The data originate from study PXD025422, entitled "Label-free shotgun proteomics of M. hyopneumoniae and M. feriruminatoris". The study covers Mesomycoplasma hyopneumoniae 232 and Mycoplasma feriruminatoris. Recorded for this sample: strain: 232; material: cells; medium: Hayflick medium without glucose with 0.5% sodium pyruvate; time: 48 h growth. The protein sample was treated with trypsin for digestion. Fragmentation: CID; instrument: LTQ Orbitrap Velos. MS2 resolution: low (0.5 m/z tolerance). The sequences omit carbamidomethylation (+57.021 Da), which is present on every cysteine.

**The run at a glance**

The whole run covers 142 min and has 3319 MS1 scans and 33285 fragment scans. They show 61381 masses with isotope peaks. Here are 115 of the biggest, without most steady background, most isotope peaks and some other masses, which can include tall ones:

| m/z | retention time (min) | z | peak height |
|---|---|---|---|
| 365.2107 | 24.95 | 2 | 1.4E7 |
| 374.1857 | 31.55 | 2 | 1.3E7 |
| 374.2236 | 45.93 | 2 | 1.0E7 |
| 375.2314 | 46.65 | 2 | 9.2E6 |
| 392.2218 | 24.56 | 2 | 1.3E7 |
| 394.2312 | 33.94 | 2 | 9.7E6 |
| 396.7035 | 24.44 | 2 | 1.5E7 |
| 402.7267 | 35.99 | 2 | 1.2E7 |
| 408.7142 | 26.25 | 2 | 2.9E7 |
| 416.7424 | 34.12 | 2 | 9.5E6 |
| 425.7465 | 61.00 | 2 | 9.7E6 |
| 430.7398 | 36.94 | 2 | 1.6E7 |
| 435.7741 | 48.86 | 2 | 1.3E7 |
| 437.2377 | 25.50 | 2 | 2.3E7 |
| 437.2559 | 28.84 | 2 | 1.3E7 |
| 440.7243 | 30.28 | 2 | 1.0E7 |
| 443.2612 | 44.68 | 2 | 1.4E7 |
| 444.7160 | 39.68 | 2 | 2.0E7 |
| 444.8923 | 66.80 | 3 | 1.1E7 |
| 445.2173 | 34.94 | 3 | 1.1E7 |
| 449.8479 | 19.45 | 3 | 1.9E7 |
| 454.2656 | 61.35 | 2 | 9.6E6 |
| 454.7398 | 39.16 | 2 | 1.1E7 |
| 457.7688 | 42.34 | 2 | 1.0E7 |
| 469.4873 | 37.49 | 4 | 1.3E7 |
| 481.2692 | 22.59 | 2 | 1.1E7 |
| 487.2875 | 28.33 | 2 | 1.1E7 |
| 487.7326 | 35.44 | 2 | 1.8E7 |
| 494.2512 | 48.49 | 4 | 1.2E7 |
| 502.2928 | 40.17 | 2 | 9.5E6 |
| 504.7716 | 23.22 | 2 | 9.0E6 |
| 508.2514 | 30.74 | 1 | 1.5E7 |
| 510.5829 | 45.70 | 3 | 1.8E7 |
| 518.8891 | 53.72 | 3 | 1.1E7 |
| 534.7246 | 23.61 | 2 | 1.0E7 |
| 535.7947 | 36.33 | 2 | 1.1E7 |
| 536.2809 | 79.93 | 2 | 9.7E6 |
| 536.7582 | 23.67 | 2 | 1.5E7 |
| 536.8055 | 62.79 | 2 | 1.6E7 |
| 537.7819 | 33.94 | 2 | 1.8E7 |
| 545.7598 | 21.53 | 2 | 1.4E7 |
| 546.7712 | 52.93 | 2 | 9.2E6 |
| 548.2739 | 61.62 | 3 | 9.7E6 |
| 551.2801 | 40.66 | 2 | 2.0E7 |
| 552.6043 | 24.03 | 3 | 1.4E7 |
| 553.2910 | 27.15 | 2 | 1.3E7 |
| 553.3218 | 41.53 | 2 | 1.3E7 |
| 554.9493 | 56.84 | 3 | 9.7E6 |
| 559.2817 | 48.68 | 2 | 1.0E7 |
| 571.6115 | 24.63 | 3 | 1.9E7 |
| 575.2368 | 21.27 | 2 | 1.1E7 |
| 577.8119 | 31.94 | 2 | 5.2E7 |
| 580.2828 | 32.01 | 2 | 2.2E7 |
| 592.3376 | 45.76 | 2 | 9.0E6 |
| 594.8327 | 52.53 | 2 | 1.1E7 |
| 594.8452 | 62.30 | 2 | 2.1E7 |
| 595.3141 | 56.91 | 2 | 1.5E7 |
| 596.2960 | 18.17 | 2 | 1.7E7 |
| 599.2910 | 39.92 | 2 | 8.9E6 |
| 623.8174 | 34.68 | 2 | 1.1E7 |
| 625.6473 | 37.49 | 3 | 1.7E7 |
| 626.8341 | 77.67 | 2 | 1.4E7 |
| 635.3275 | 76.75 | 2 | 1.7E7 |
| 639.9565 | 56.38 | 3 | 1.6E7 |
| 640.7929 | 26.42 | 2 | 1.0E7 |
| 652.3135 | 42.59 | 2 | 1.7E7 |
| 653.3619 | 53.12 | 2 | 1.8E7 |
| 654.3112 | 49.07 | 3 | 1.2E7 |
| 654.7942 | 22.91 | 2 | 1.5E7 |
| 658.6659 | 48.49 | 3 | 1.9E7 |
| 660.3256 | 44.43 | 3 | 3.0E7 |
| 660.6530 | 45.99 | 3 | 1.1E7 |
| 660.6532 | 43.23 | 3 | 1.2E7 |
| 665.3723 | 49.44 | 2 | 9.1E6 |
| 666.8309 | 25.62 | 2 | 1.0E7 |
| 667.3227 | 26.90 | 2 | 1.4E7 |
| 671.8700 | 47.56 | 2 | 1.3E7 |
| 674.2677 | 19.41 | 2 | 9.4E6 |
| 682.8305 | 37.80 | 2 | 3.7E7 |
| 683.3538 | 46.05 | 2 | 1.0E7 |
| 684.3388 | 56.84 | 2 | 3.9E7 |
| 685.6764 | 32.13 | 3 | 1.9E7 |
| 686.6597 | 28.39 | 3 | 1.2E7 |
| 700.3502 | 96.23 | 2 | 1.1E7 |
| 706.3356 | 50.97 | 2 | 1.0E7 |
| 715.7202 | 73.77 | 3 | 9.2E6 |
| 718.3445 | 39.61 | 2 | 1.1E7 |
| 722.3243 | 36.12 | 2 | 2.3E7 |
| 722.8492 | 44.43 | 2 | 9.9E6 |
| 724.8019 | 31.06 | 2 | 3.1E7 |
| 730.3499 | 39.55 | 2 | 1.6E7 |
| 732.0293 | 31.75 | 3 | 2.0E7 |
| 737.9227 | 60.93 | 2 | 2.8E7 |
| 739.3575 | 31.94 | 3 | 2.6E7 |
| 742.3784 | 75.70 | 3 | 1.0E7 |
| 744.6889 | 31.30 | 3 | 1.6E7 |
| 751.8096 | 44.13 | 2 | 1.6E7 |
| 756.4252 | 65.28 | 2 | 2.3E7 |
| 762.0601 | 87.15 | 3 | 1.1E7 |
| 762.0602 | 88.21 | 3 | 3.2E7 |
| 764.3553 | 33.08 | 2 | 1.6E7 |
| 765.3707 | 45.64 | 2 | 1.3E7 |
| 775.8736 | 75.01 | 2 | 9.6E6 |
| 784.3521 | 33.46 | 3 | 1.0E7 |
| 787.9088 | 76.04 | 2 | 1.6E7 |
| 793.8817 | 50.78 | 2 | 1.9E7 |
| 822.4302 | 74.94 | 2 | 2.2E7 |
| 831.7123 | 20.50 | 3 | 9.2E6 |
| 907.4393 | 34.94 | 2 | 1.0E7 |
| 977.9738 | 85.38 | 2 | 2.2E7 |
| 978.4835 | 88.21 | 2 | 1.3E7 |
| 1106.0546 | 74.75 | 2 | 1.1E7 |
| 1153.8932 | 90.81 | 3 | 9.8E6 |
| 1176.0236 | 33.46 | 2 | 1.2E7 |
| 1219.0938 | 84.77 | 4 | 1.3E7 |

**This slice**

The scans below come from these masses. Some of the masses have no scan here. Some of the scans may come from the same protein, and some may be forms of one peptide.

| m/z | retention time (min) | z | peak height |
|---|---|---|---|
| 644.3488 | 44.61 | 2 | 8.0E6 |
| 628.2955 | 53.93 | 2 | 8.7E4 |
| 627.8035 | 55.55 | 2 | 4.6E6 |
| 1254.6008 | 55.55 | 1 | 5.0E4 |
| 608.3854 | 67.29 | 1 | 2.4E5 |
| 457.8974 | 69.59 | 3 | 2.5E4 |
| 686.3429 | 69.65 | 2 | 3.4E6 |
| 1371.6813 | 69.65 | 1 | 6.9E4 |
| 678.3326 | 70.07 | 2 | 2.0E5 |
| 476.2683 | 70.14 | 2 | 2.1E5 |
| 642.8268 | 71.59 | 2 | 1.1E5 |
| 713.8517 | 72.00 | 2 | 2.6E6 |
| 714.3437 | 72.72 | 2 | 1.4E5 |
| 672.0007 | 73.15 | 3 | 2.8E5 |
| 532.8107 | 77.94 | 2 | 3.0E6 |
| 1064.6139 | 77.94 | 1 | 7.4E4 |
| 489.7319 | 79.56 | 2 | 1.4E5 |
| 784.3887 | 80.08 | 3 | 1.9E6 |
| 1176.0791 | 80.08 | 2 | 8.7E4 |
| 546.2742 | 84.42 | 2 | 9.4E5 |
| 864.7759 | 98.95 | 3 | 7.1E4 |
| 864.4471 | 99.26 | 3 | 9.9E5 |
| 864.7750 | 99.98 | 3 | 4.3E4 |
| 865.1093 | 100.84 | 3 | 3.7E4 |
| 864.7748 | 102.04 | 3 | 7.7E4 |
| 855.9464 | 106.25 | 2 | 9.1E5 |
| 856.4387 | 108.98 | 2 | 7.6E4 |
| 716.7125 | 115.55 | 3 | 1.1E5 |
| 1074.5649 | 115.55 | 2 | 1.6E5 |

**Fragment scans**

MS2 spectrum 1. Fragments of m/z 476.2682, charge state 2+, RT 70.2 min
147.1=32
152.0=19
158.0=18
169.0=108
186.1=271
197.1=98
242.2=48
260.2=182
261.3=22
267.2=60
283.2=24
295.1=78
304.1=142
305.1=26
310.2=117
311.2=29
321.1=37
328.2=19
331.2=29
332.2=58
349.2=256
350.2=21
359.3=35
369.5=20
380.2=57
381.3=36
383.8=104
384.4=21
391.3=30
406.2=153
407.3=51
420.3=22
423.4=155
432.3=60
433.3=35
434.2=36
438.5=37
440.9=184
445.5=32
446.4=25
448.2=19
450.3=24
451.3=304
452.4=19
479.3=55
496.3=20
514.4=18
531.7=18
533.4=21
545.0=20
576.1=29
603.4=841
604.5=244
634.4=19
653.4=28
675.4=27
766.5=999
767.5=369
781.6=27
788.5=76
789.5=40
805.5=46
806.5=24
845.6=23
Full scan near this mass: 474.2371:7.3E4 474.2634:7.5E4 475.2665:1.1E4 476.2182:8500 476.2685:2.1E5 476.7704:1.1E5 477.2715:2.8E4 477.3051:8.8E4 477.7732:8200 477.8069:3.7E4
Identified fragments: y1 147.1; b2-17 169.0; b2 186.1; y2-18 242.2; y2 260.2; b3-18 331.2; b3-17 332.2; b3 349.2; b3 M+1 350.2; y3 359.3; y6^2 383.8; y7^2 440.9; b4-17 479.3; b4 496.3; y5 603.4; y5 M+1 604.5; b6-17 675.4; y6 766.5; y6 M+1 767.5; b7-17 788.5; b7-17 M+1 789.5; b7 805.5; b7 M+1 806.5
Candidates, best first:
1. ANYFPVLK, probability 99%
Protein: Protein p97 cilium adhesin (P97, Q601L9, Mesomycoplasma hyopneumoniae)

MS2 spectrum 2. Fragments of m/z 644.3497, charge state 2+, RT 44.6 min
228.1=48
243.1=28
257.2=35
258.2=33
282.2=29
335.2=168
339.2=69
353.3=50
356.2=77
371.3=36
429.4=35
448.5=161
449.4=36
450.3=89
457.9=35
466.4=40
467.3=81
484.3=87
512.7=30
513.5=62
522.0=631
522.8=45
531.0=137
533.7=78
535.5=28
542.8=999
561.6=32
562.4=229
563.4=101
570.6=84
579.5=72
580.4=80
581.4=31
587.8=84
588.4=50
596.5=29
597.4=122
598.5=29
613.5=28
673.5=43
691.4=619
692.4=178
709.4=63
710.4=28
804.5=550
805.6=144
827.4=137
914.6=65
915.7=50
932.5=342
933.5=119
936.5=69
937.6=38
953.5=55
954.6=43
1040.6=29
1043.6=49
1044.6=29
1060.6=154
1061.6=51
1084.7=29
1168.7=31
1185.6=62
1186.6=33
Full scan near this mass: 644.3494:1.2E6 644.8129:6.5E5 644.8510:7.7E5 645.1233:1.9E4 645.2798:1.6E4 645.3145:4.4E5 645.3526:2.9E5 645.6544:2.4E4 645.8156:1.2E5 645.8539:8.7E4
Identified fragments: b2 228.1; y3 335.2; b3-17 339.2; b3 356.2; y4 448.5; y4 M+1 449.4; b4-18 466.4; b4-17 467.3; b4 484.3; y9-18^2 522.0; y9^2 531.0; y5 562.4; y5 M+1 563.4; b5-18 579.5; b5-17 580.4; b5-17 M+1 581.4; y10^2 587.8; b5 597.4; b5 M+1 598.5; y6-18 673.5; y6 691.4; y6 M+1 692.4; b6-17 709.4; b6-17 M+1 710.4; y7 804.5; y7 M+1 805.6; y8-18 914.6; y8 932.5; y8 M+1 933.5; b8-17 936.5; b8-17 M+1 937.6; b8 953.5; b8 M+1 954.6; b9 1040.6; y9-17 1043.6; y9-17 M+1 1044.6; y9 1060.6; y9 M+1 1061.6
Candidates, best first:
1. LNQQIENLSTK, probability 99%
Protein: Protein p97 cilium adhesin (P97, Q601L9, Mesomycoplasma hyopneumoniae)

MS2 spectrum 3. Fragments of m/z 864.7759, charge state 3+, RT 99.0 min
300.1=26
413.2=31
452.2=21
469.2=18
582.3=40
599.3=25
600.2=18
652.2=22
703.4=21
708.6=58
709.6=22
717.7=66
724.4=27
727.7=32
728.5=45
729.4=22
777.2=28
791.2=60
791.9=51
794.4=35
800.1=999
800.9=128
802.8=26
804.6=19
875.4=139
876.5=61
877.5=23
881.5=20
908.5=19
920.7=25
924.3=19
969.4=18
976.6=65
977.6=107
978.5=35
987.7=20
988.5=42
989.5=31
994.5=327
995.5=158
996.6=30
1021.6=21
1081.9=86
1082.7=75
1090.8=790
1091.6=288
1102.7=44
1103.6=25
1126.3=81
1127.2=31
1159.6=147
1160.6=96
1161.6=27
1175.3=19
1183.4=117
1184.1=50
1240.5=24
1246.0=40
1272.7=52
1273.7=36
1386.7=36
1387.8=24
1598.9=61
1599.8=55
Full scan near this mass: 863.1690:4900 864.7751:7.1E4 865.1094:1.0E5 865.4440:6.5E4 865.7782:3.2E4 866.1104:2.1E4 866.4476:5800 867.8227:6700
Identified fragments: y5^2 300.1; b4 413.2; y4 452.2; y5-17 582.3; y5 599.3; y6 728.5; y6 M+1 729.4; y14^2 800.1; b15^2 802.8; y7 875.4; y7 M+1 876.5; b8 881.5; y16^2 920.7; b9-18 976.6; y17^2 or b9-17 977.6; y8 988.5; y8 M+1 989.5; b9 994.5; b9 M+1 995.5; y19-18^2 1081.9; y19^2 1090.8; y9 1102.7; y9 M+1 1103.6; y20^2 1126.3; y10 1159.6; y10 M+1 1160.6; y21^2 1183.4; y11 1272.7; y11 M+1 1273.7; y12 1386.7; y12 M+1 1387.8; y14 1598.9; y14 M+1 1599.8
Candidates, best first:
1. LNNAPENKLPN[+0.9840]NLGNIFEFSFAK, probability 50%
2. LNNAPENKLPNN[+0.9840]LGNIFEFSFAK, probability 35%
3. LNNAPENKLPNNLGN[+0.9840]IFEFSFAK, probability 10%
Protein: Protein p97 cilium adhesin (P97, Q601L9, Mesomycoplasma hyopneumoniae)

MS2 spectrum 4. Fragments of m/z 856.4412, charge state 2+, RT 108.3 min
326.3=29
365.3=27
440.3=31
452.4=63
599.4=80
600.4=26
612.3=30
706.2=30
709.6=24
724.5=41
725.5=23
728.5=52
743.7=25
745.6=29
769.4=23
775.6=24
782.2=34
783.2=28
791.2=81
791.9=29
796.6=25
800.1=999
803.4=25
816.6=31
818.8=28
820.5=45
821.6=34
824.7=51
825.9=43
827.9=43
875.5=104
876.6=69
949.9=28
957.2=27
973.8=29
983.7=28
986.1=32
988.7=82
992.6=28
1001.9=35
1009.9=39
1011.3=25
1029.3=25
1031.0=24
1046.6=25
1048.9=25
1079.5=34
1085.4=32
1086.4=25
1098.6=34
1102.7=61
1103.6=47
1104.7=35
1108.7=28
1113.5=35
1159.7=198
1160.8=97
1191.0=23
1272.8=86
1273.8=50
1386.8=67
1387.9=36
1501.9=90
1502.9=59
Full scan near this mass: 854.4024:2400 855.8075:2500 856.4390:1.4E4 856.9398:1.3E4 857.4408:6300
Identified fragments: b3 326.3; y3 365.3; b4 440.3; y4 452.4; y5 599.4; y5 M+1 600.4; b7 724.5; b7 M+1 725.5; y6 728.5; y14-18^2 791.2; y14^2 800.1; b8-17 820.5; y7 875.5; y7 M+1 876.6; y8 988.7; y9 1102.7; y9 M+1 1103.6; y10 1159.7; y10 M+1 1160.8; y11 1272.8; y11 M+1 1273.8; y12 1386.8; y12 M+1 1387.9; y13 1501.9; y13 M+1 1502.9
Candidates, best first:
1. LPN[+0.9840]NLGNIFEFSFAK, probability 70%
2. LPNN[+0.9840]LGNIFEFSFAK, probability 25%
Protein: Protein p97 cilium adhesin (P97, Q601L9, Mesomycoplasma hyopneumoniae)

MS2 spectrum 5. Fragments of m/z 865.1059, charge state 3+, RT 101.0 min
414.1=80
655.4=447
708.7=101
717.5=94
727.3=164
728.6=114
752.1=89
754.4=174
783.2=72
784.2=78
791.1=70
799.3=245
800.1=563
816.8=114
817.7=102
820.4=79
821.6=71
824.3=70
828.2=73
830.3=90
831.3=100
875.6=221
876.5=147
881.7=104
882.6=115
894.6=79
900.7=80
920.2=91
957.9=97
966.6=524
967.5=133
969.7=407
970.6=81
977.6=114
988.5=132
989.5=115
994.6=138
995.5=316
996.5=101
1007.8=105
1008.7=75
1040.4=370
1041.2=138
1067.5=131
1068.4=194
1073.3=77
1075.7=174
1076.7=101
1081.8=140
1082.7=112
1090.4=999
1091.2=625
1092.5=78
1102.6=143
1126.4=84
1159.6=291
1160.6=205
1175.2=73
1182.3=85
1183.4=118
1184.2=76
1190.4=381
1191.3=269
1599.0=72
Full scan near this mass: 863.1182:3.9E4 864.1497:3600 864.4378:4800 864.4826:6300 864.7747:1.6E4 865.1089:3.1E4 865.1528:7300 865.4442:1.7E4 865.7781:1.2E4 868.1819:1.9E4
Identified fragments: b4 414.1; b7 754.4; y14-18^2 791.1; y14^2 800.1; y7 875.6; y7 M+1 876.5; y17^2 or b9-18 977.6; y8 988.5; b9 995.5; b9 M+1 996.5; y19-18^2 1081.8; y19^2 1090.4; b10 1092.5; y9 1102.6; y20^2 1126.4; y10 1159.6; y10 M+1 1160.6; y21^2 1183.4; y14 1599.0
Candidates, best first:
1. LN[+0.9840]NAPENKLPNN[+0.9840]LGNIFEFSFAK, probability 20%
2. LNN[+0.9840]APENKLPNN[+0.9840]LGNIFEFSFAK, probability 15%
3. LN[+0.9840]NAPENKLPNNLGNIFEFSFAK picked at isotope +1, probability 15%
4. LN[+0.9840]NAPENKLPN[+0.9840]NLGNIFEFSFAK, probability 15%
Protein: Protein p97 cilium adhesin (P97, Q601L9, Mesomycoplasma hyopneumoniae), if the peptide is right

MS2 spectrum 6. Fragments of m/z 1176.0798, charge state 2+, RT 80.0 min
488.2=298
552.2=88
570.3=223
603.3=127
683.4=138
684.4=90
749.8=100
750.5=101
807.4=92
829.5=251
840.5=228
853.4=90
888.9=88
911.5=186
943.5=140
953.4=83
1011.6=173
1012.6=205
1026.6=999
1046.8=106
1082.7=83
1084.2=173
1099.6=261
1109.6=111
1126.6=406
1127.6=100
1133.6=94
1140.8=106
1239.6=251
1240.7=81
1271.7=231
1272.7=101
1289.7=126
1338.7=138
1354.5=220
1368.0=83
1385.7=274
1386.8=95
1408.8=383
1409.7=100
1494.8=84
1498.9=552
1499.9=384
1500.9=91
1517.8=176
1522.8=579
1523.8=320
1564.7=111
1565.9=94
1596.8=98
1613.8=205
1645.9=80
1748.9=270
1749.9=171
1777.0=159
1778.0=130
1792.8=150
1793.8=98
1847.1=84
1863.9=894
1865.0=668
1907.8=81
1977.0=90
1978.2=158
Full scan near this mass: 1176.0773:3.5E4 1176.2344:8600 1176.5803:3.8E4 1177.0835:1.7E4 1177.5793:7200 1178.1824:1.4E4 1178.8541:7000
Identified fragments: y4 488.2; y5 603.3; y14^2 807.4; y7 829.5; b7 853.4; y15^2 888.9; y8 943.5; y17^2 1026.6; y9-17 1082.7; y18^2 1084.2; y9 1099.6; y19^2 1140.8; y11 1271.7; y11 M+1 1272.7; y12 1385.7; y12 M+1 1386.8; b12 1408.8; b12 M+1 1409.7; a13 1494.8; y13 1498.9; y13 M+1 1499.9; b13 1522.8; b13 M+1 1523.8; y14-17 1596.8; y14 1613.8; b15 1748.9; b15 M+1 1749.9; y15 1777.0; y15 M+1 1778.0; b16 1863.9; b16 M+1 1865.0; b17 1977.0
Candidates, best first:
1. AIDFQYDLNTARNPEDLDIK, probability 99%
Protein: Protein p97 cilium adhesin (P97, Q601L9, Mesomycoplasma hyopneumoniae)

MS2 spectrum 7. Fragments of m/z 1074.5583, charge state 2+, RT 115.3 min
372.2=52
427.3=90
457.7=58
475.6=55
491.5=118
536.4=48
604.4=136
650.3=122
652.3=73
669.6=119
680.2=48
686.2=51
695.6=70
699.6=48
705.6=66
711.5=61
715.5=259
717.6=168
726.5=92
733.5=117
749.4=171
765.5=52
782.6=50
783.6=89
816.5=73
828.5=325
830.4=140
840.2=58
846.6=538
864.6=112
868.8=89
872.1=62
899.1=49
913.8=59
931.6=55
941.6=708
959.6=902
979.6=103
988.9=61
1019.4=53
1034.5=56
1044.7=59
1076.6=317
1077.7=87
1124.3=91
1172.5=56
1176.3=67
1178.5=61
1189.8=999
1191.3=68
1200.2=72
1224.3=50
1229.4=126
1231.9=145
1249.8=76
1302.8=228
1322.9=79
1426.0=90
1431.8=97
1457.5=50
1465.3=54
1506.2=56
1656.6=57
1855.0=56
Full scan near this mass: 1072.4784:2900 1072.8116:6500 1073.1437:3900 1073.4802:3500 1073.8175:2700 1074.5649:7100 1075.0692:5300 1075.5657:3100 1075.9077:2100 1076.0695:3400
Identified fragments: b4 491.5; y4 536.4; b5 604.4; y5 650.3; y11^2 652.3; b6-18 699.6; b6 717.6; y6 749.4; b7-18 828.5; b7 846.6; y7 864.6; a8 931.6; b8-18 941.6; b8 959.6; y8 979.6; a9 1044.7; y9 1076.6; y9 M+1 1077.7; y10 1189.8; y11 1302.8; y12 1431.8; b16 1855.0
Candidates, best first:
1. ITFEILEIIPDDVNQNFK, probability 90%
Protein: Protein p97 cilium adhesin (P97, Q601L9, Mesomycoplasma hyopneumoniae)

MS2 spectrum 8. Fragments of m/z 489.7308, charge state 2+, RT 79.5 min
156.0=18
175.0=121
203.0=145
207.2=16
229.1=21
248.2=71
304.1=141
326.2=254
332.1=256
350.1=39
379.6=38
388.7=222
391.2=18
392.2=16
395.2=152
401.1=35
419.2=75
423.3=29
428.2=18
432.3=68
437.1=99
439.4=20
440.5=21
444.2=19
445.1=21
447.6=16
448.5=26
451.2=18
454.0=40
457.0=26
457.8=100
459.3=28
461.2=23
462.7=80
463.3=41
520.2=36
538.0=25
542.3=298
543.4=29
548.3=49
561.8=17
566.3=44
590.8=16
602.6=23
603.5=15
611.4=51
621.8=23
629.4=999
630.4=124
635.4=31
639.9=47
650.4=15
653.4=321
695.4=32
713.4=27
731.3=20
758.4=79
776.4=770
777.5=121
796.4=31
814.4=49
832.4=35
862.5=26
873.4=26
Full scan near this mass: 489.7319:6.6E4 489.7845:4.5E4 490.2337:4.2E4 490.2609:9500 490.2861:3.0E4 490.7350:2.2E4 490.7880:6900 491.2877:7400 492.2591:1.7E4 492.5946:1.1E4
Identified fragments: a2 175.0; b2 203.0; y2 248.2; b3-18 332.1; b3 350.1; y6^2 388.7; y3 395.2; b4-18 419.2; y7^2 432.3; b4 437.1; y4 542.3; y4 M+1 543.4; b5-18 566.3; y5-18 611.4; y5 629.4; y5 M+1 630.4; b6-18 713.4; b6 731.3; y6-18 758.4; y6 776.4; y6 M+1 777.5; b7-18 814.4; b7 832.4
Candidates, best first:
1. DSFSFFTK, probability 99%
Protein: Protein p97 cilium adhesin (P97, Q601L9, Mesomycoplasma hyopneumoniae)

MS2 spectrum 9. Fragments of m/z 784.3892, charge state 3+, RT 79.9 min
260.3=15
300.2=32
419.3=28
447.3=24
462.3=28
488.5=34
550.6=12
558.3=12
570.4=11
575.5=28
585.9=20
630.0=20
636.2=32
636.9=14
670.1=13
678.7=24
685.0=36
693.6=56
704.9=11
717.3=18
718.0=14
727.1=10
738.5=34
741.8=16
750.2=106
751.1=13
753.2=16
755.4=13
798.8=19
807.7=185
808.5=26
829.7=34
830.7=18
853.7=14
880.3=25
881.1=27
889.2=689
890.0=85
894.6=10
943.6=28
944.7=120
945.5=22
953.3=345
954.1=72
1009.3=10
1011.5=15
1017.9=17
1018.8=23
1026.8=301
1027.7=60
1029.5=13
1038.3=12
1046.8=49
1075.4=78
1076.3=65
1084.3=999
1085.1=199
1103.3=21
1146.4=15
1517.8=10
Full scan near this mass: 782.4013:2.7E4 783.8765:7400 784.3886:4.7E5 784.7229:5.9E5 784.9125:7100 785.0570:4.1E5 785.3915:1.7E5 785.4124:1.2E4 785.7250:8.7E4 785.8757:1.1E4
The same neutral mass as scan 6, at another charge and at about the same time. Shared peaks include that scan's y4, y7, y8, y14^2, y15^2, y17^2 and y18^2.
Identified fragments: b3 300.2; b4 447.3; y4 488.5; b5 575.5; y10^2 585.9; y12^2 693.6; b6 738.5; y13^2 750.2; y14^2 807.7; y7 829.7; y7 M+1 830.7; y15-18^2 880.3; y15^2 889.2; y8 943.6; y16^2 953.3; y17^2 1026.8; b18^2 1046.8; y18^2 1084.3; b19^2 1103.3
Candidates, best first:
1. AIDFQYDLNTARNPEDLDIK, probability 99%
Protein: Protein p97 cilium adhesin (P97, Q601L9, Mesomycoplasma hyopneumoniae)

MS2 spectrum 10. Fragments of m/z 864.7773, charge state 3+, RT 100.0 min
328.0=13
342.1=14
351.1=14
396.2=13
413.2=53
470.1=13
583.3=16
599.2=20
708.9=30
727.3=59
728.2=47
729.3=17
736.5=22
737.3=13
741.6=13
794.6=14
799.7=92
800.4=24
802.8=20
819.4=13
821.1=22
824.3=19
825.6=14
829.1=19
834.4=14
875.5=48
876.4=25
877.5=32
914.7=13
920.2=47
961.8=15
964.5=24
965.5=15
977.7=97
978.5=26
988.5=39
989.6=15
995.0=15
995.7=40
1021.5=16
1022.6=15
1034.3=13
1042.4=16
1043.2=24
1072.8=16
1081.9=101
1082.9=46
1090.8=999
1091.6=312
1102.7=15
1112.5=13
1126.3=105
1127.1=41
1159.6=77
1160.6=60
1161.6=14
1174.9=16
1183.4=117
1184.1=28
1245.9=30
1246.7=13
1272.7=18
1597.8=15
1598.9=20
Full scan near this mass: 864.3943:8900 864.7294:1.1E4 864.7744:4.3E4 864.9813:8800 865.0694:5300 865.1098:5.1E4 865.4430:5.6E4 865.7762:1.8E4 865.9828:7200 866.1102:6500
Identified fragments: b4 413.2; b7-18 736.5; b7-18 M+1 737.3; y14^2 799.7; b15^2 802.8; y7 875.5; y7 M+1 876.4; y16^2 920.2; y17^2 977.7; y8 988.5; y8 M+1 989.6; b9 995.7; y19-18^2 or y19-17^2 1081.9; y19^2 1090.8; y20^2 1126.3; y10 1159.6; y10 M+1 1160.6; y21^2 1183.4
Candidates, best first:
1. LNNAPEN[+0.9840]KLPNNLGNIFEFSFAK, probability 75%
2. LNNAPENKLPNN[+0.9840]LGNIFEFSFAK, probability 10%
3. LNNAPENKLPN[+0.9840]NLGNIFEFSFAK, probability 10%
Protein: Protein p97 cilium adhesin (P97, Q601L9, Mesomycoplasma hyopneumoniae)

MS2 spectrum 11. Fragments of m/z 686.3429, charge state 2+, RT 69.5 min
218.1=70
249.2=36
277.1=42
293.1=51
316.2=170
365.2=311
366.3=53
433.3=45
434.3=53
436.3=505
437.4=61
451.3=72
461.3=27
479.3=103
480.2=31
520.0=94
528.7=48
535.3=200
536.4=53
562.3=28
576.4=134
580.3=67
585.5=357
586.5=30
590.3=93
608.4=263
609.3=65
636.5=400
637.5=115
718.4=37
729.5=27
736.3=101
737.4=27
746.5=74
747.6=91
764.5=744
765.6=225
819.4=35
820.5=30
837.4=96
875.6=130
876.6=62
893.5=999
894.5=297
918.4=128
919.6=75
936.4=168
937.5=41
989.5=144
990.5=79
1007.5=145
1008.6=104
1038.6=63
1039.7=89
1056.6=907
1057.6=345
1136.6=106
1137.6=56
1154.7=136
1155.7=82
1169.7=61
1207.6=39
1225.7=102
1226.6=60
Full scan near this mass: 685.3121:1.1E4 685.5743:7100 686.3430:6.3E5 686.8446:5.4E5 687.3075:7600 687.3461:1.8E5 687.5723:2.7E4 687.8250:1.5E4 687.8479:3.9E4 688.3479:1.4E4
Identified fragments: y2 218.1; b3 316.2; y3 365.2; y3 M+1 366.3; y4 436.3; y4 M+1 437.4; a4 451.3; b4-18 461.3; b4 479.3; b4 M+1 480.2; y9-18^2 520.0; y9^2 528.7; y5 535.3; y5 M+1 536.4; y10-18^2 576.4; a5 580.3; y10^2 585.5; b5-18 590.3; b5 608.4; b5 M+1 609.3; y6 636.5; y6 M+1 637.5; b6-18 718.4; b6 736.3; b6 M+1 737.4; y7-18 746.5; y7 764.5; y7 M+1 765.6; b7-18 819.4; b7 837.4; y8-18 875.6; y8-18 M+1 876.6; y8 893.5; y8 M+1 894.5; b8-18 918.4; b8 936.4; b8 M+1 937.5; b9-18 989.5; b9 1007.5; b9 M+1 1008.6; y9-18 1038.6; y9 1056.6; y9 M+1 1057.6; b10-18 1136.6; b10 1154.7; b10 M+1 1155.7; y10 1169.7; b11-18 1207.6; b11 1225.7; b11 M+1 1226.6
Candidates, best first:
1. SDIYEQTVAFAK, probability 99%
Protein: Protein p97 cilium adhesin (P97, Q601L9, Mesomycoplasma hyopneumoniae)

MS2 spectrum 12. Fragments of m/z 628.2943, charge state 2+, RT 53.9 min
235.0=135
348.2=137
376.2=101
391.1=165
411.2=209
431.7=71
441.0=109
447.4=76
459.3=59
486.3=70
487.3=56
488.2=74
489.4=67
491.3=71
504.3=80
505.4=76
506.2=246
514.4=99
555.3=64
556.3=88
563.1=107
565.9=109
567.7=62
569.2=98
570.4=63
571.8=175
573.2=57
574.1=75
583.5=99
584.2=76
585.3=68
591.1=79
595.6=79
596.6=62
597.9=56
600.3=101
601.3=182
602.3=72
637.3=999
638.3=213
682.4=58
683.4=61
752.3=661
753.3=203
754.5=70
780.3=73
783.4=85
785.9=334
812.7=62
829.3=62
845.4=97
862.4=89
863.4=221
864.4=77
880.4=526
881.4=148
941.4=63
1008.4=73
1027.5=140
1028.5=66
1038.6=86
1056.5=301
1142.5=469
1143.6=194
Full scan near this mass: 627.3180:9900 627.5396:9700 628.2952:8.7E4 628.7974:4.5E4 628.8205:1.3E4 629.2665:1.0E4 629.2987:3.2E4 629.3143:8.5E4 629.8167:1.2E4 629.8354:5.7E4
Identified fragments: a3 348.2; b3 376.2; y3 411.2; y7^2 441.0; b4-18 486.3; b4 504.3; y8^2 514.4; y9^2 571.8; b5-18 601.3; y5 637.3; y5 M+1 638.3; y6 752.3; y6 M+1 753.3; b7 845.4; y7-18 862.4; y7-17 863.4; y7-17 M+1 864.4; y7 880.4; y7 M+1 881.4; b8 1008.4; y8 1027.5; y8 M+1 1028.5; y9 1142.5; y9 M+1 1143.6
Candidates, best first:
1. IN[+0.9840]FQDPEYTK, probability 99%
Protein: Protein p97 cilium adhesin (P97, Q601L9, Mesomycoplasma hyopneumoniae)

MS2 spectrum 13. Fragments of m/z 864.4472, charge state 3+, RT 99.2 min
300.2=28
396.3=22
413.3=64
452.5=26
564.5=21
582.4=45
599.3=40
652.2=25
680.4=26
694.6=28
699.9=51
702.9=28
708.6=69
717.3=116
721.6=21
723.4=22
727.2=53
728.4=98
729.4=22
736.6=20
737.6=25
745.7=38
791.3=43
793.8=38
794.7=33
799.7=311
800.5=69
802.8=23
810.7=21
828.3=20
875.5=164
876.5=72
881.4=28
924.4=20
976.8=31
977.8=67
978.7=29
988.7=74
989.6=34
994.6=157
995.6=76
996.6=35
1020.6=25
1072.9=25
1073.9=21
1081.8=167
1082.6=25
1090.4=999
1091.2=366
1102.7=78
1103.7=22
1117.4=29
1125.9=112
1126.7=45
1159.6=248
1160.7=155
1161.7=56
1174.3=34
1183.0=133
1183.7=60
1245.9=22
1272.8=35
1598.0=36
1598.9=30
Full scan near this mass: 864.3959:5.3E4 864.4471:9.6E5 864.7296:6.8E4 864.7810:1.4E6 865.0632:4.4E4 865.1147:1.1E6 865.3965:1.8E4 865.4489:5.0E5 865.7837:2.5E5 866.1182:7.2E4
Identified fragments: y5^2 300.2; b4-17 396.3; b4 413.3; y5-17 582.4; y5 599.3; b13^2 717.3; y6 728.4; y6 M+1 729.4; b14^2 745.7; y14^2 799.7; y7 875.5; y7 M+1 876.5; b8 881.4; y8 988.7; y8 M+1 989.6; b9 994.6; b9 M+1 995.6; y19-17^2 1081.8; y19^2 1090.4; y9 1102.7; y9 M+1 1103.7; y20^2 1125.9; y10 1159.6; y10 M+1 1160.7; y21^2 1183.0; y11 1272.8; y14 1598.0; y14 M+1 1598.9
Candidates, best first:
1. LNNAPENKLPNNLGNIFEFSFAK, probability 99%
Protein: Protein p97 cilium adhesin (P97, Q601L9, Mesomycoplasma hyopneumoniae)

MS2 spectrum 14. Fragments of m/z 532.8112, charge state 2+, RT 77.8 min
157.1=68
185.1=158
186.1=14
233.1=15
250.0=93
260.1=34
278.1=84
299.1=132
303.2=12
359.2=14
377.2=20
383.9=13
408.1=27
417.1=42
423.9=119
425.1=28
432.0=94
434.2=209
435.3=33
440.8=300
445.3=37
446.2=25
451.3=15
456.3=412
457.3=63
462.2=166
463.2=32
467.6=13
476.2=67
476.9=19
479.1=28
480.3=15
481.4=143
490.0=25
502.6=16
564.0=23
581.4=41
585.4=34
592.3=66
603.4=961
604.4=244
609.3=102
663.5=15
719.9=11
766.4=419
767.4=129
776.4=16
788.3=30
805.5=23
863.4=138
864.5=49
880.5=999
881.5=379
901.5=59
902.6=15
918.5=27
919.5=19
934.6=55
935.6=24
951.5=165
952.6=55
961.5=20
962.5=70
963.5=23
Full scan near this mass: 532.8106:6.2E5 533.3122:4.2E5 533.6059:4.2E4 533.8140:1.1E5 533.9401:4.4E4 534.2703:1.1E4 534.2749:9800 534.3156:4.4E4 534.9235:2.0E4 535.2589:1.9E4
Relative to scan 1, the neutral mass is about 113.09 Da heavier. Recurring here: scan 1's y2, y3, y5, y6 and y7^2. Moved by the same mass: that scan's b2 to 299.1 (b3 here), b3 to 462.2 (b4 here), b4 to 609.3 (b5 here), b7 to 918.5 (b8 here).
Identified fragments: a2 157.1; b2 185.1; y2 260.1; b3 299.1; y3 359.2; a4 434.2; y7^2 440.8; b4-17 445.3; y4 456.3; y4 M+1 457.3; b4 462.2; b4 M+1 463.2; y8^2 476.2; a5 581.4; y5-18 585.4; b5-17 592.3; y5 603.4; y5 M+1 604.4; b5 609.3; y6 766.4; y6 M+1 767.4; b7-17 788.3; b7 805.5; y7-17 863.4; y7-17 M+1 864.5; y7 880.5; y7 M+1 881.5; b8-17 901.5; b8-17 M+1 902.6; b8 918.5; b8 M+1 919.5; y8 951.5; y8 M+1 952.6
Candidates, best first:
1. LANYFPVLK, probability 99%
Protein: Protein p97 cilium adhesin (P97, Q601L9, Mesomycoplasma hyopneumoniae)

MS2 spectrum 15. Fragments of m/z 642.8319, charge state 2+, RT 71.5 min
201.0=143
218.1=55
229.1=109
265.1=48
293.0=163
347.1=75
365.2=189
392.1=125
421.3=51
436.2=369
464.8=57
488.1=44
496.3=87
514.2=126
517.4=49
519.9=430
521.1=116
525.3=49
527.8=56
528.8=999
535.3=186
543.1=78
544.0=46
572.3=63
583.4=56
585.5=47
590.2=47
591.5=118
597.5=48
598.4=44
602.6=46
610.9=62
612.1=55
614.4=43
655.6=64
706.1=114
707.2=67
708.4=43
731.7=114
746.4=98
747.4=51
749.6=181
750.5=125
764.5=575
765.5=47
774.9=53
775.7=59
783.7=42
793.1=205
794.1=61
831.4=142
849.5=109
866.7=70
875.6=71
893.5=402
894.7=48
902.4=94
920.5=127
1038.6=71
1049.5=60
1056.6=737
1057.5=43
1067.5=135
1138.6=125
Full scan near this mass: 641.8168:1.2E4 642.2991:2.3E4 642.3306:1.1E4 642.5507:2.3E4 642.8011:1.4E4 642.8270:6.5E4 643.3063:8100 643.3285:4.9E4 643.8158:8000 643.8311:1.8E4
Compared with scan 11, the neutral mass is about 87.02 Da lighter. Recurring here: scan 11's y3, y4, y5, y7, y8, y9, y9^2 and y10^2. Moved by the same mass: scan 11's b3 to 229.1 (b2 here), b4 to 392.1 (b3 here), b5 to 521.1 (b4 here), b8 to 849.5 (b7 here), b9 to 920.5 (b8 here).
Identified fragments: a2 or y2-17 201.0; y2 218.1; b2 229.1; y3 365.2; b3 392.1; y4 436.2; y5-18 517.4; y9-18^2 519.9; b4 521.1; y9^2 528.8; y5 535.3; y10^2 585.5; y7-18 746.4; y7 764.5; y7 M+1 765.5; b7-18 831.4; b7 849.5; y8-18 875.6; y8 893.5; b8-18 902.4; b8 920.5; y9-18 1038.6; b9-18 1049.5; y9 1056.6; y9 M+1 1057.5; b9 1067.5; b10 1138.6
Candidates, best first:
1. DIYEQTVAFAK, probability 99%
Protein: Protein p97 cilium adhesin (P97, Q601L9, Mesomycoplasma hyopneumoniae)

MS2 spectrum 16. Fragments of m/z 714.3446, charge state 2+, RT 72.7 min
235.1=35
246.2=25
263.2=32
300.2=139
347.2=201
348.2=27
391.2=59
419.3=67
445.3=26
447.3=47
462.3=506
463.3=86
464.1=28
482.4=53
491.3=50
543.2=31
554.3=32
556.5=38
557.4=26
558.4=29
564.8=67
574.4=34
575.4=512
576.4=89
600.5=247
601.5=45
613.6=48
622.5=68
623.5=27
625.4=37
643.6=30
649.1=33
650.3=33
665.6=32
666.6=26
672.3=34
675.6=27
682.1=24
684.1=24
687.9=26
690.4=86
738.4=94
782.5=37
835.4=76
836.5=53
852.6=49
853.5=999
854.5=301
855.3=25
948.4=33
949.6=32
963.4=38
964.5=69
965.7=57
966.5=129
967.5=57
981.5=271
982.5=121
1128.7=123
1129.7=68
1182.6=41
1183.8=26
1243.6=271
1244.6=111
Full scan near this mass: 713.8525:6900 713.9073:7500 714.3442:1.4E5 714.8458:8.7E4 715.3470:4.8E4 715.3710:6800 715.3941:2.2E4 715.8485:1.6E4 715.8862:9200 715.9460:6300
Relative to scan 6, the neutral mass is about 923.47 Da lighter. Shifted by that mass, divided by the ion's charge: scan 6's y12 to 462.3 (y4 here), y14 to 690.4 (y6 here), y15 to 853.5 (y7 here), y17^2 to 564.8 (y9^2 here).
Identified fragments: y2 246.2; b3 300.2; y3 347.2; a4 419.3; y4-17 445.3; b4 447.3; y4 462.3; y4 M+1 463.3; y8^2 491.3; y9^2 564.8; y5 or b5 575.4; y6-18 672.3; y6 690.4; b6 738.4; y7 853.5; y7 M+1 854.5; b8-18 948.4; y8-17 964.5; b8 966.5; b8 M+1 967.5; y8 981.5; y8 M+1 982.5; y9 1128.7; y9 M+1 1129.7; b10 1182.6; b10 M+1 1183.8; y10 1243.6; y10 M+1 1244.6
Candidates, best first:
1. AIDFQYDLN[+0.9840]TAR, probability 85%
Protein: Protein p97 cilium adhesin (P97, Q601L9, Mesomycoplasma hyopneumoniae)

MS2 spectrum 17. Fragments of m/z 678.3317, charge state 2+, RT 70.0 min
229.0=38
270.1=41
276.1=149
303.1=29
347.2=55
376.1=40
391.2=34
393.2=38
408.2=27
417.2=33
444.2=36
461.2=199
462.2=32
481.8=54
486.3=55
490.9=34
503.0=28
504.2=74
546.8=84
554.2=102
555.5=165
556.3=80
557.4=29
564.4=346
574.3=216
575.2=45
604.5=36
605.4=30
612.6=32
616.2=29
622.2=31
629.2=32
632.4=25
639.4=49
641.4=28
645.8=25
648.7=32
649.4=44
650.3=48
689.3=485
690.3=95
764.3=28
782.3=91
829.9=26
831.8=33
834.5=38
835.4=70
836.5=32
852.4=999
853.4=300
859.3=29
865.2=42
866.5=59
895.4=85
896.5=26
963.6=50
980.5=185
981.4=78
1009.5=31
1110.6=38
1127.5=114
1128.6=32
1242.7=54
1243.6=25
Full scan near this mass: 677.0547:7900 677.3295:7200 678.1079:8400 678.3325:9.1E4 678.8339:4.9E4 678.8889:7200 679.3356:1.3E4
Relative to scan 16, the neutral mass is about 72.03 Da lighter. Shared peaks include scan 16's y3, y8^2 and y9^2.
Identified fragments: y3 347.2; b3 376.1; y4-17 444.2; y4 461.2; y4 M+1 462.2; b4-18 486.3; y8^2 490.9; b4 504.2; y9-18^2 555.5; y5-18 556.3; y5-18 M+1 557.4; y9^2 564.4; y5 574.3; y5 M+1 575.2; b5-18 649.4; b5-17 650.3; y6 689.3; y6 M+1 690.3; b6-18 764.3; b6 782.3; y7-18 834.5; y7-17 835.4; y7-17 M+1 836.5; y7 852.4; y7 M+1 853.4; b7 895.4; b7 M+1 896.5; y8 980.5; b8 1009.5; y9 1127.5; y9 M+1 1128.6; y10 1242.7; y10 M+1 1243.6
Candidates, best first:
1. IDFQYDLNTAR, probability 99%
Protein: Protein p97 cilium adhesin (P97, Q601L9, Mesomycoplasma hyopneumoniae)

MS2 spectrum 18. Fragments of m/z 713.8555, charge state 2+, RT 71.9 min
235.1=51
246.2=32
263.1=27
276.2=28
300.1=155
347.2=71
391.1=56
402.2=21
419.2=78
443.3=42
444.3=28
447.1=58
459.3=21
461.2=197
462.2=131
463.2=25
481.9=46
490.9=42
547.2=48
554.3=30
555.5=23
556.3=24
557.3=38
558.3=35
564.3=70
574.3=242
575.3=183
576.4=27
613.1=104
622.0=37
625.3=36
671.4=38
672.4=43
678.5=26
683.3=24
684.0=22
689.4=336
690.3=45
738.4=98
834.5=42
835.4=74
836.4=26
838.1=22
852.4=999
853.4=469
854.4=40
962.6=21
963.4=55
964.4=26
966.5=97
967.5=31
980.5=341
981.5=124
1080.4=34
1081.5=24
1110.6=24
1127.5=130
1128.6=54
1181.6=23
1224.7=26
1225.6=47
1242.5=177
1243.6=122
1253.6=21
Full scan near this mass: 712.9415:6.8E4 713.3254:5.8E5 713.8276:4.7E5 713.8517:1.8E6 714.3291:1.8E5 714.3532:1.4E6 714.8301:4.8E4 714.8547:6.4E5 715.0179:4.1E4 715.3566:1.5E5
Against scan 16, the neutral mass is about 0.98 Da lighter. The peaks in common include scan 16's b3, b4, b6, b8, y2 and y3.
Identified fragments: y2 246.2; b3 300.1; y3 347.2; a4 419.2; y4-18 443.3; b4 447.1; y4 461.2; y5-18 556.3; y9^2 564.3; y5 574.3; y10-18^2 613.1; y6-18 671.4; y6-17 672.4; y6 689.4; y6 M+1 690.3; b6 738.4; y7-18 834.5; y7 852.4; y8-17 963.4; y8-17 M+1 964.4; b8 966.5; b8 M+1 967.5; y8 980.5; y8 M+1 981.5; b9 1080.4; b9 M+1 1081.5; y9-17 1110.6; y9 1127.5; y9 M+1 1128.6; b10 1181.6; y10-17 1225.6; y10 1242.5; y10 M+1 1243.6
Candidates, best first:
1. AIDFQYDLNTAR, probability 99%
Protein: Protein p97 cilium adhesin (P97, Q601L9, Mesomycoplasma hyopneumoniae)

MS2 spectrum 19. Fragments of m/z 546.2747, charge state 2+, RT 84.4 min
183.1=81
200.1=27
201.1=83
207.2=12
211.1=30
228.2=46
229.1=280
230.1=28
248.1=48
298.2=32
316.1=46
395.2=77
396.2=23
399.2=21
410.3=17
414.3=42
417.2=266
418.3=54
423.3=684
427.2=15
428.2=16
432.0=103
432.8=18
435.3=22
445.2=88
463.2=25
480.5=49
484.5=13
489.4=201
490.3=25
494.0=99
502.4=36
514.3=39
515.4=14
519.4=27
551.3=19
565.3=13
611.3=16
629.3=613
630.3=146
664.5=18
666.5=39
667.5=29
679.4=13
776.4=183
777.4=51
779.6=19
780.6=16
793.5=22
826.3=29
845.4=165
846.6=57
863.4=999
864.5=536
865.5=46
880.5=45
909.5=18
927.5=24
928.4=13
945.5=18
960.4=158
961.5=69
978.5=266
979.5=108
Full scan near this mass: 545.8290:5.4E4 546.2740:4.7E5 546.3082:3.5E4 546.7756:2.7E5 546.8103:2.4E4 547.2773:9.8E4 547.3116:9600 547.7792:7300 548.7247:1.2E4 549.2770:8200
Compared with scan 8, the neutral mass is about 113.09 Da heavier. The peaks in common include scan 8's y2, y3, y5 and y6. Shifted by that mass: that scan's b2 to 316.1 (b3 here), b3 to 463.2 (b4 here).
Identified fragments: a2 201.1; b2-18 211.1; b2 229.1; y2 248.1; b3-18 298.2; b3 316.1; y3 395.2; y3 M+1 396.2; y7-18^2 423.3; a4 435.3; b4-18 445.2; b4 463.2; y5 629.3; y5 M+1 630.3; y6 776.4; y6 M+1 777.4; b7-18 826.3; y7-18 845.4; y7-18 M+1 846.6; y7 863.4; y7 M+1 864.5; b8-18 927.5; b8-18 M+1 928.4; y8-18 960.4; y8 978.5; y8 M+1 979.5
Candidates, best first:
1. IDSFSFFTK, probability 99%
Protein: Protein p97 cilium adhesin (P97, Q601L9, Mesomycoplasma hyopneumoniae)

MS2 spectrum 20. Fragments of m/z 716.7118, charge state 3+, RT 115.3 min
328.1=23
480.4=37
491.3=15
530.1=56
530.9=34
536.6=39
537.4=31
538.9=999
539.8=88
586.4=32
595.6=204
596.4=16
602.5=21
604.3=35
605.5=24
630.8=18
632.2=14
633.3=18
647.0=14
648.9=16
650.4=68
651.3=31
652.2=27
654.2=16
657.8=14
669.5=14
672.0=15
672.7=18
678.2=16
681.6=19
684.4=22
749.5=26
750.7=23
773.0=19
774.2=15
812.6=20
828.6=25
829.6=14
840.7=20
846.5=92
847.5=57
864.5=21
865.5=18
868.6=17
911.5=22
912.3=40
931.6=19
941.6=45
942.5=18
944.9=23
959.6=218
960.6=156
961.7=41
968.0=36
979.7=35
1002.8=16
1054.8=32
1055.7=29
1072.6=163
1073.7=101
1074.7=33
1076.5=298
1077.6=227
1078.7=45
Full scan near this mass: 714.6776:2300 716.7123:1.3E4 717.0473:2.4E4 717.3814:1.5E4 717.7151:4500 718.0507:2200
The same neutral mass as scan 7, in a different charge state and at about the same time. Shared peaks include that scan's b5, b7, b8, y5, y6, y7 and y9.
Identified fragments: y9^2 538.9; y10^2 595.6; b5 604.3; y5 650.4; y5 M+1 651.3; y6 749.5; b7-18 828.6; b7-18 M+1 829.6; b7 846.5; b7 M+1 847.5; y7 864.5; b8-18 941.6; b8-18 M+1 942.5; b8 959.6; b8 M+1 960.6; b9 1072.6; b9 M+1 1073.7; y9 1076.5; y9 M+1 1077.6
Candidates, best first:
1. ITFEILEIIPDDVNQNFK, probability 99%
Protein: Protein p97 cilium adhesin (P97, Q601L9, Mesomycoplasma hyopneumoniae)

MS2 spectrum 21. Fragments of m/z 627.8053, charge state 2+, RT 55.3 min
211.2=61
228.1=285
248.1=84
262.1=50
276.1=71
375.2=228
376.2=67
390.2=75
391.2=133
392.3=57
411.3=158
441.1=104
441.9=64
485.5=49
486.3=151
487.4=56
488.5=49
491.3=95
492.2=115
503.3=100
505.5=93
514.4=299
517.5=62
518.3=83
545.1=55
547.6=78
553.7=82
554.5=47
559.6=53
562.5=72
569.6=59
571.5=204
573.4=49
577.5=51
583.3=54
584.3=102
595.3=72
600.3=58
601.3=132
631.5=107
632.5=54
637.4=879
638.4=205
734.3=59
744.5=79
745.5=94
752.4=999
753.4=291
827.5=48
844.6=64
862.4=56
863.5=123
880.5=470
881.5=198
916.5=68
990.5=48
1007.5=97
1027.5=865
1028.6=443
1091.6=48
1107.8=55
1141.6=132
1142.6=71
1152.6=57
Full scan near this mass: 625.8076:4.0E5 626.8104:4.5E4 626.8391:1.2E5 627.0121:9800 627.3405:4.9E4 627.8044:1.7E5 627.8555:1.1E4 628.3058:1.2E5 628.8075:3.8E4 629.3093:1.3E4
Compared with scan 12, this peptide measures about 0.98 Da lighter. Recurring here: that scan's y3, y5, y6, y7, y8, y8^2 and y9^2.
Identified fragments: b2-17 211.2; b2 228.1; y2 248.1; b3 375.2; b3 M+1 376.2; y3 411.3; b4-17 486.3; b4-17 M+1 487.4; b4 503.3; y8-18^2 505.5; y8^2 514.4; y9^2 571.5; b5-18 600.3; b5-17 601.3; y5 637.4; y5 M+1 638.4; y6 752.4; y6 M+1 753.4; b7-17 827.5; y7-18 862.4; y7-17 863.5; y7 880.5; y7 M+1 881.5; b8-17 990.5; b8 1007.5; y8 1027.5; y8 M+1 1028.6; b9-17 1091.6; y9 1141.6; y9 M+1 1142.6
Candidates, best first:
1. INFQDPEYTK, probability 99%
Protein: Protein p97 cilium adhesin (P97, Q601L9, Mesomycoplasma hyopneumoniae)

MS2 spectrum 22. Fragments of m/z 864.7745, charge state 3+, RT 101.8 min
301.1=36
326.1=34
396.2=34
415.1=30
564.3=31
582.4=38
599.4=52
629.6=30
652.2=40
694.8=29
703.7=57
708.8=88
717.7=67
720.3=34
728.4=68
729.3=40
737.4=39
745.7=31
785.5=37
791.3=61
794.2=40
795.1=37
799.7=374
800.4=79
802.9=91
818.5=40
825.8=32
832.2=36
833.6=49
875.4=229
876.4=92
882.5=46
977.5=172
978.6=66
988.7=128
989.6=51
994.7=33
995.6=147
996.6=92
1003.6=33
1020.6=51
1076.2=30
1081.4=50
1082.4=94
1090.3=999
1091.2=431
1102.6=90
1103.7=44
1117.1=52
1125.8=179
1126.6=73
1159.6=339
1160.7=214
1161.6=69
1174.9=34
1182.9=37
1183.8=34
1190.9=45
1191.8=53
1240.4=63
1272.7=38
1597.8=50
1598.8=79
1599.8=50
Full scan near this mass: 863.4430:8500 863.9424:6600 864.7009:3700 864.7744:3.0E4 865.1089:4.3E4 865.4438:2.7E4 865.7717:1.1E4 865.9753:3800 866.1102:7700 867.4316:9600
Identified fragments: b4-17 396.2; y5-17 582.4; y5 599.4; b13-18^2 or b13-17^2 708.8; y6 728.4; y6 M+1 729.3; y14^2 799.7; b15^2 802.9; y7 875.4; y7 M+1 876.4; b8 882.5; y17^2 or b9-18 977.5; y8 or b18-18^2 988.7; b9 995.6; b9 M+1 996.6; y19-17^2 1082.4; y19^2 1090.3; y9 1102.6; y9 M+1 1103.7; y20-18^2 1117.1; y20^2 1125.8; y10 1159.6; y10 M+1 1160.7; y22^2 1240.4; y11 1272.7; y14 1597.8
Candidates, best first:
1. LNNAPEN[+0.9840]KLPNNLGNIFEFSFAK, probability 40%
2. LNN[+0.9840]APENKLPNNLGNIFEFSFAK, probability 35%
3. LN[+0.9840]NAPENKLPNNLGNIFEFSFAK, probability 20%
Protein: Protein p97 cilium adhesin (P97, Q601L9, Mesomycoplasma hyopneumoniae)

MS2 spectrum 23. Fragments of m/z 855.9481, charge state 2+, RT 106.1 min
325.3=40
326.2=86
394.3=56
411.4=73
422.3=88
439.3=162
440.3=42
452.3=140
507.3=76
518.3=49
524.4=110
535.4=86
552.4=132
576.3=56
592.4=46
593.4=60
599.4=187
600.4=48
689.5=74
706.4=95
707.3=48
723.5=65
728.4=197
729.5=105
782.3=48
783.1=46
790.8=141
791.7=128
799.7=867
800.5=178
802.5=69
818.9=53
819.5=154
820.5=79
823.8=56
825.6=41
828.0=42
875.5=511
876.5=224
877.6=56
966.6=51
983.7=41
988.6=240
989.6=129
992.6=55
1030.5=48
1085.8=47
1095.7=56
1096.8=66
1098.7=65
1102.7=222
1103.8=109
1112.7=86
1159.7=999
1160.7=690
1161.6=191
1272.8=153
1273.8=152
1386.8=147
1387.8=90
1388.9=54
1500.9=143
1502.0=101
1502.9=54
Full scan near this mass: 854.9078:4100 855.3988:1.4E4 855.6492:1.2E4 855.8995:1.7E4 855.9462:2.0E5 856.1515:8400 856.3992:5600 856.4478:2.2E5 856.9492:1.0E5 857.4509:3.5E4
Against scan 13, this peptide measures about 880.44 Da lighter. Recurring here: that scan's y5, y6, y7, y8, y9, y10, y11 and y14^2.
Identified fragments: b3 325.3; a4 411.4; b4-17 422.3; b4 439.3; b4 M+1 440.3; y4 452.3; a5 524.4; b5-17 535.4; b5 552.4; b6-17 592.4; y5 599.4; y5 M+1 600.4; b7-17 706.4; b7-17 M+1 707.3; b7 723.5; y6 728.4; y6 M+1 729.5; y14^2 799.7; b8-17 819.5; b8-17 M+1 820.5; y7 875.5; y7 M+1 876.5; b9-17 966.6; b9 983.7; y8 988.6; y8 M+1 989.6; b10-17 1095.7; y9 1102.7; y9 M+1 1103.8; b10 1112.7; y10 1159.7; y10 M+1 1160.7; y11 1272.8; y11 M+1 1273.8; y12 1386.8; y12 M+1 1387.8; y13 1500.9; y13 M+1 1502.0
Candidates, best first:
1. LPNNLGNIFEFSFAK, probability 99%
Protein: Protein p97 cilium adhesin (P97, Q601L9, Mesomycoplasma hyopneumoniae)

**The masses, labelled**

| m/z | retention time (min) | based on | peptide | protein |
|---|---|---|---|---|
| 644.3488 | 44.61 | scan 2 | LNQQIENLSTK | P97 |
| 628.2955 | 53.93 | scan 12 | IN[+0.9840]FQDPEYTK | P97 |
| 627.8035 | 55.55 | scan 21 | INFQDPEYTK | P97 |
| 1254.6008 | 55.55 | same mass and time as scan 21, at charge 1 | INFQDPEYTK | P97 |
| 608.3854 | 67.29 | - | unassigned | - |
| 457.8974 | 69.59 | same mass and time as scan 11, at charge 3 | SDIYEQTVAFAK | P97 |
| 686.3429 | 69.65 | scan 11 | SDIYEQTVAFAK | P97 |
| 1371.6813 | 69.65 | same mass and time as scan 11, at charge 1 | SDIYEQTVAFAK | P97 |
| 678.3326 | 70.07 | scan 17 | IDFQYDLNTAR | P97 |
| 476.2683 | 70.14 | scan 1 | ANYFPVLK | P97 |
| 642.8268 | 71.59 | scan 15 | DIYEQTVAFAK | P97 |
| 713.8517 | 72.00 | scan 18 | AIDFQYDLNTAR | P97 |
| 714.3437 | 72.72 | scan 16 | AIDFQYDLN[+0.9840]TAR | P97 |
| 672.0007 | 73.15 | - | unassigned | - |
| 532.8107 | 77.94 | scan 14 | LANYFPVLK | P97 |
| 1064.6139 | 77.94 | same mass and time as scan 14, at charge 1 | LANYFPVLK | P97 |
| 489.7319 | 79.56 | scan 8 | DSFSFFTK | P97 |
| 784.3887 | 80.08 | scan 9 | AIDFQYDLNTARNPEDLDIK | P97 |
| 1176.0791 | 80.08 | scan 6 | AIDFQYDLNTARNPEDLDIK | P97 |
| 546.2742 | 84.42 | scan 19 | IDSFSFFTK | P97 |
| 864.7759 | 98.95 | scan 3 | LNNAPENKLPN[+0.9840]NLGNIFEFSFAK (site uncertain) | P97 |
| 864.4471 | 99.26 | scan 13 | LNNAPENKLPNNLGNIFEFSFAK | P97 |
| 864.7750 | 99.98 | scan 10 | LNNAPEN[+0.9840]KLPNNLGNIFEFSFAK (site uncertain) | P97 |
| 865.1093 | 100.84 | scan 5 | LN[+0.9840]NAPENKLPNN[+0.9840]LGNIFEFSFAK (only a guess) | P97, if the peptide is right |
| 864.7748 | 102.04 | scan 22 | LNNAPEN[+0.9840]KLPNNLGNIFEFSFAK (site uncertain) | P97 |
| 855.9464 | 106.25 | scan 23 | LPNNLGNIFEFSFAK | P97 |
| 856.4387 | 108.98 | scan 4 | LPN[+0.9840]NLGNIFEFSFAK (site uncertain) | P97 |
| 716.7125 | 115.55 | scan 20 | ITFEILEIIPDDVNQNFK | P97 |
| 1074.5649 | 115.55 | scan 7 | ITFEILEIIPDDVNQNFK | P97 |

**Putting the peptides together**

- Scans 1, 2, 3, 4, 6, 7, 8, 9, 10, 11, 12, 13, 14, 15, 16, 17, 18, 19, 20, 21, 22 and 23: 14 peptides of Protein p97 cilium adhesin (P97, Q601L9, Mesomycoplasma hyopneumoniae). These scans cover residues 87-95, 103-112, 115-132, 149-160, 180-190, 210-238 and 244-266 of its 1108 residues. Scan 5 may belong here too.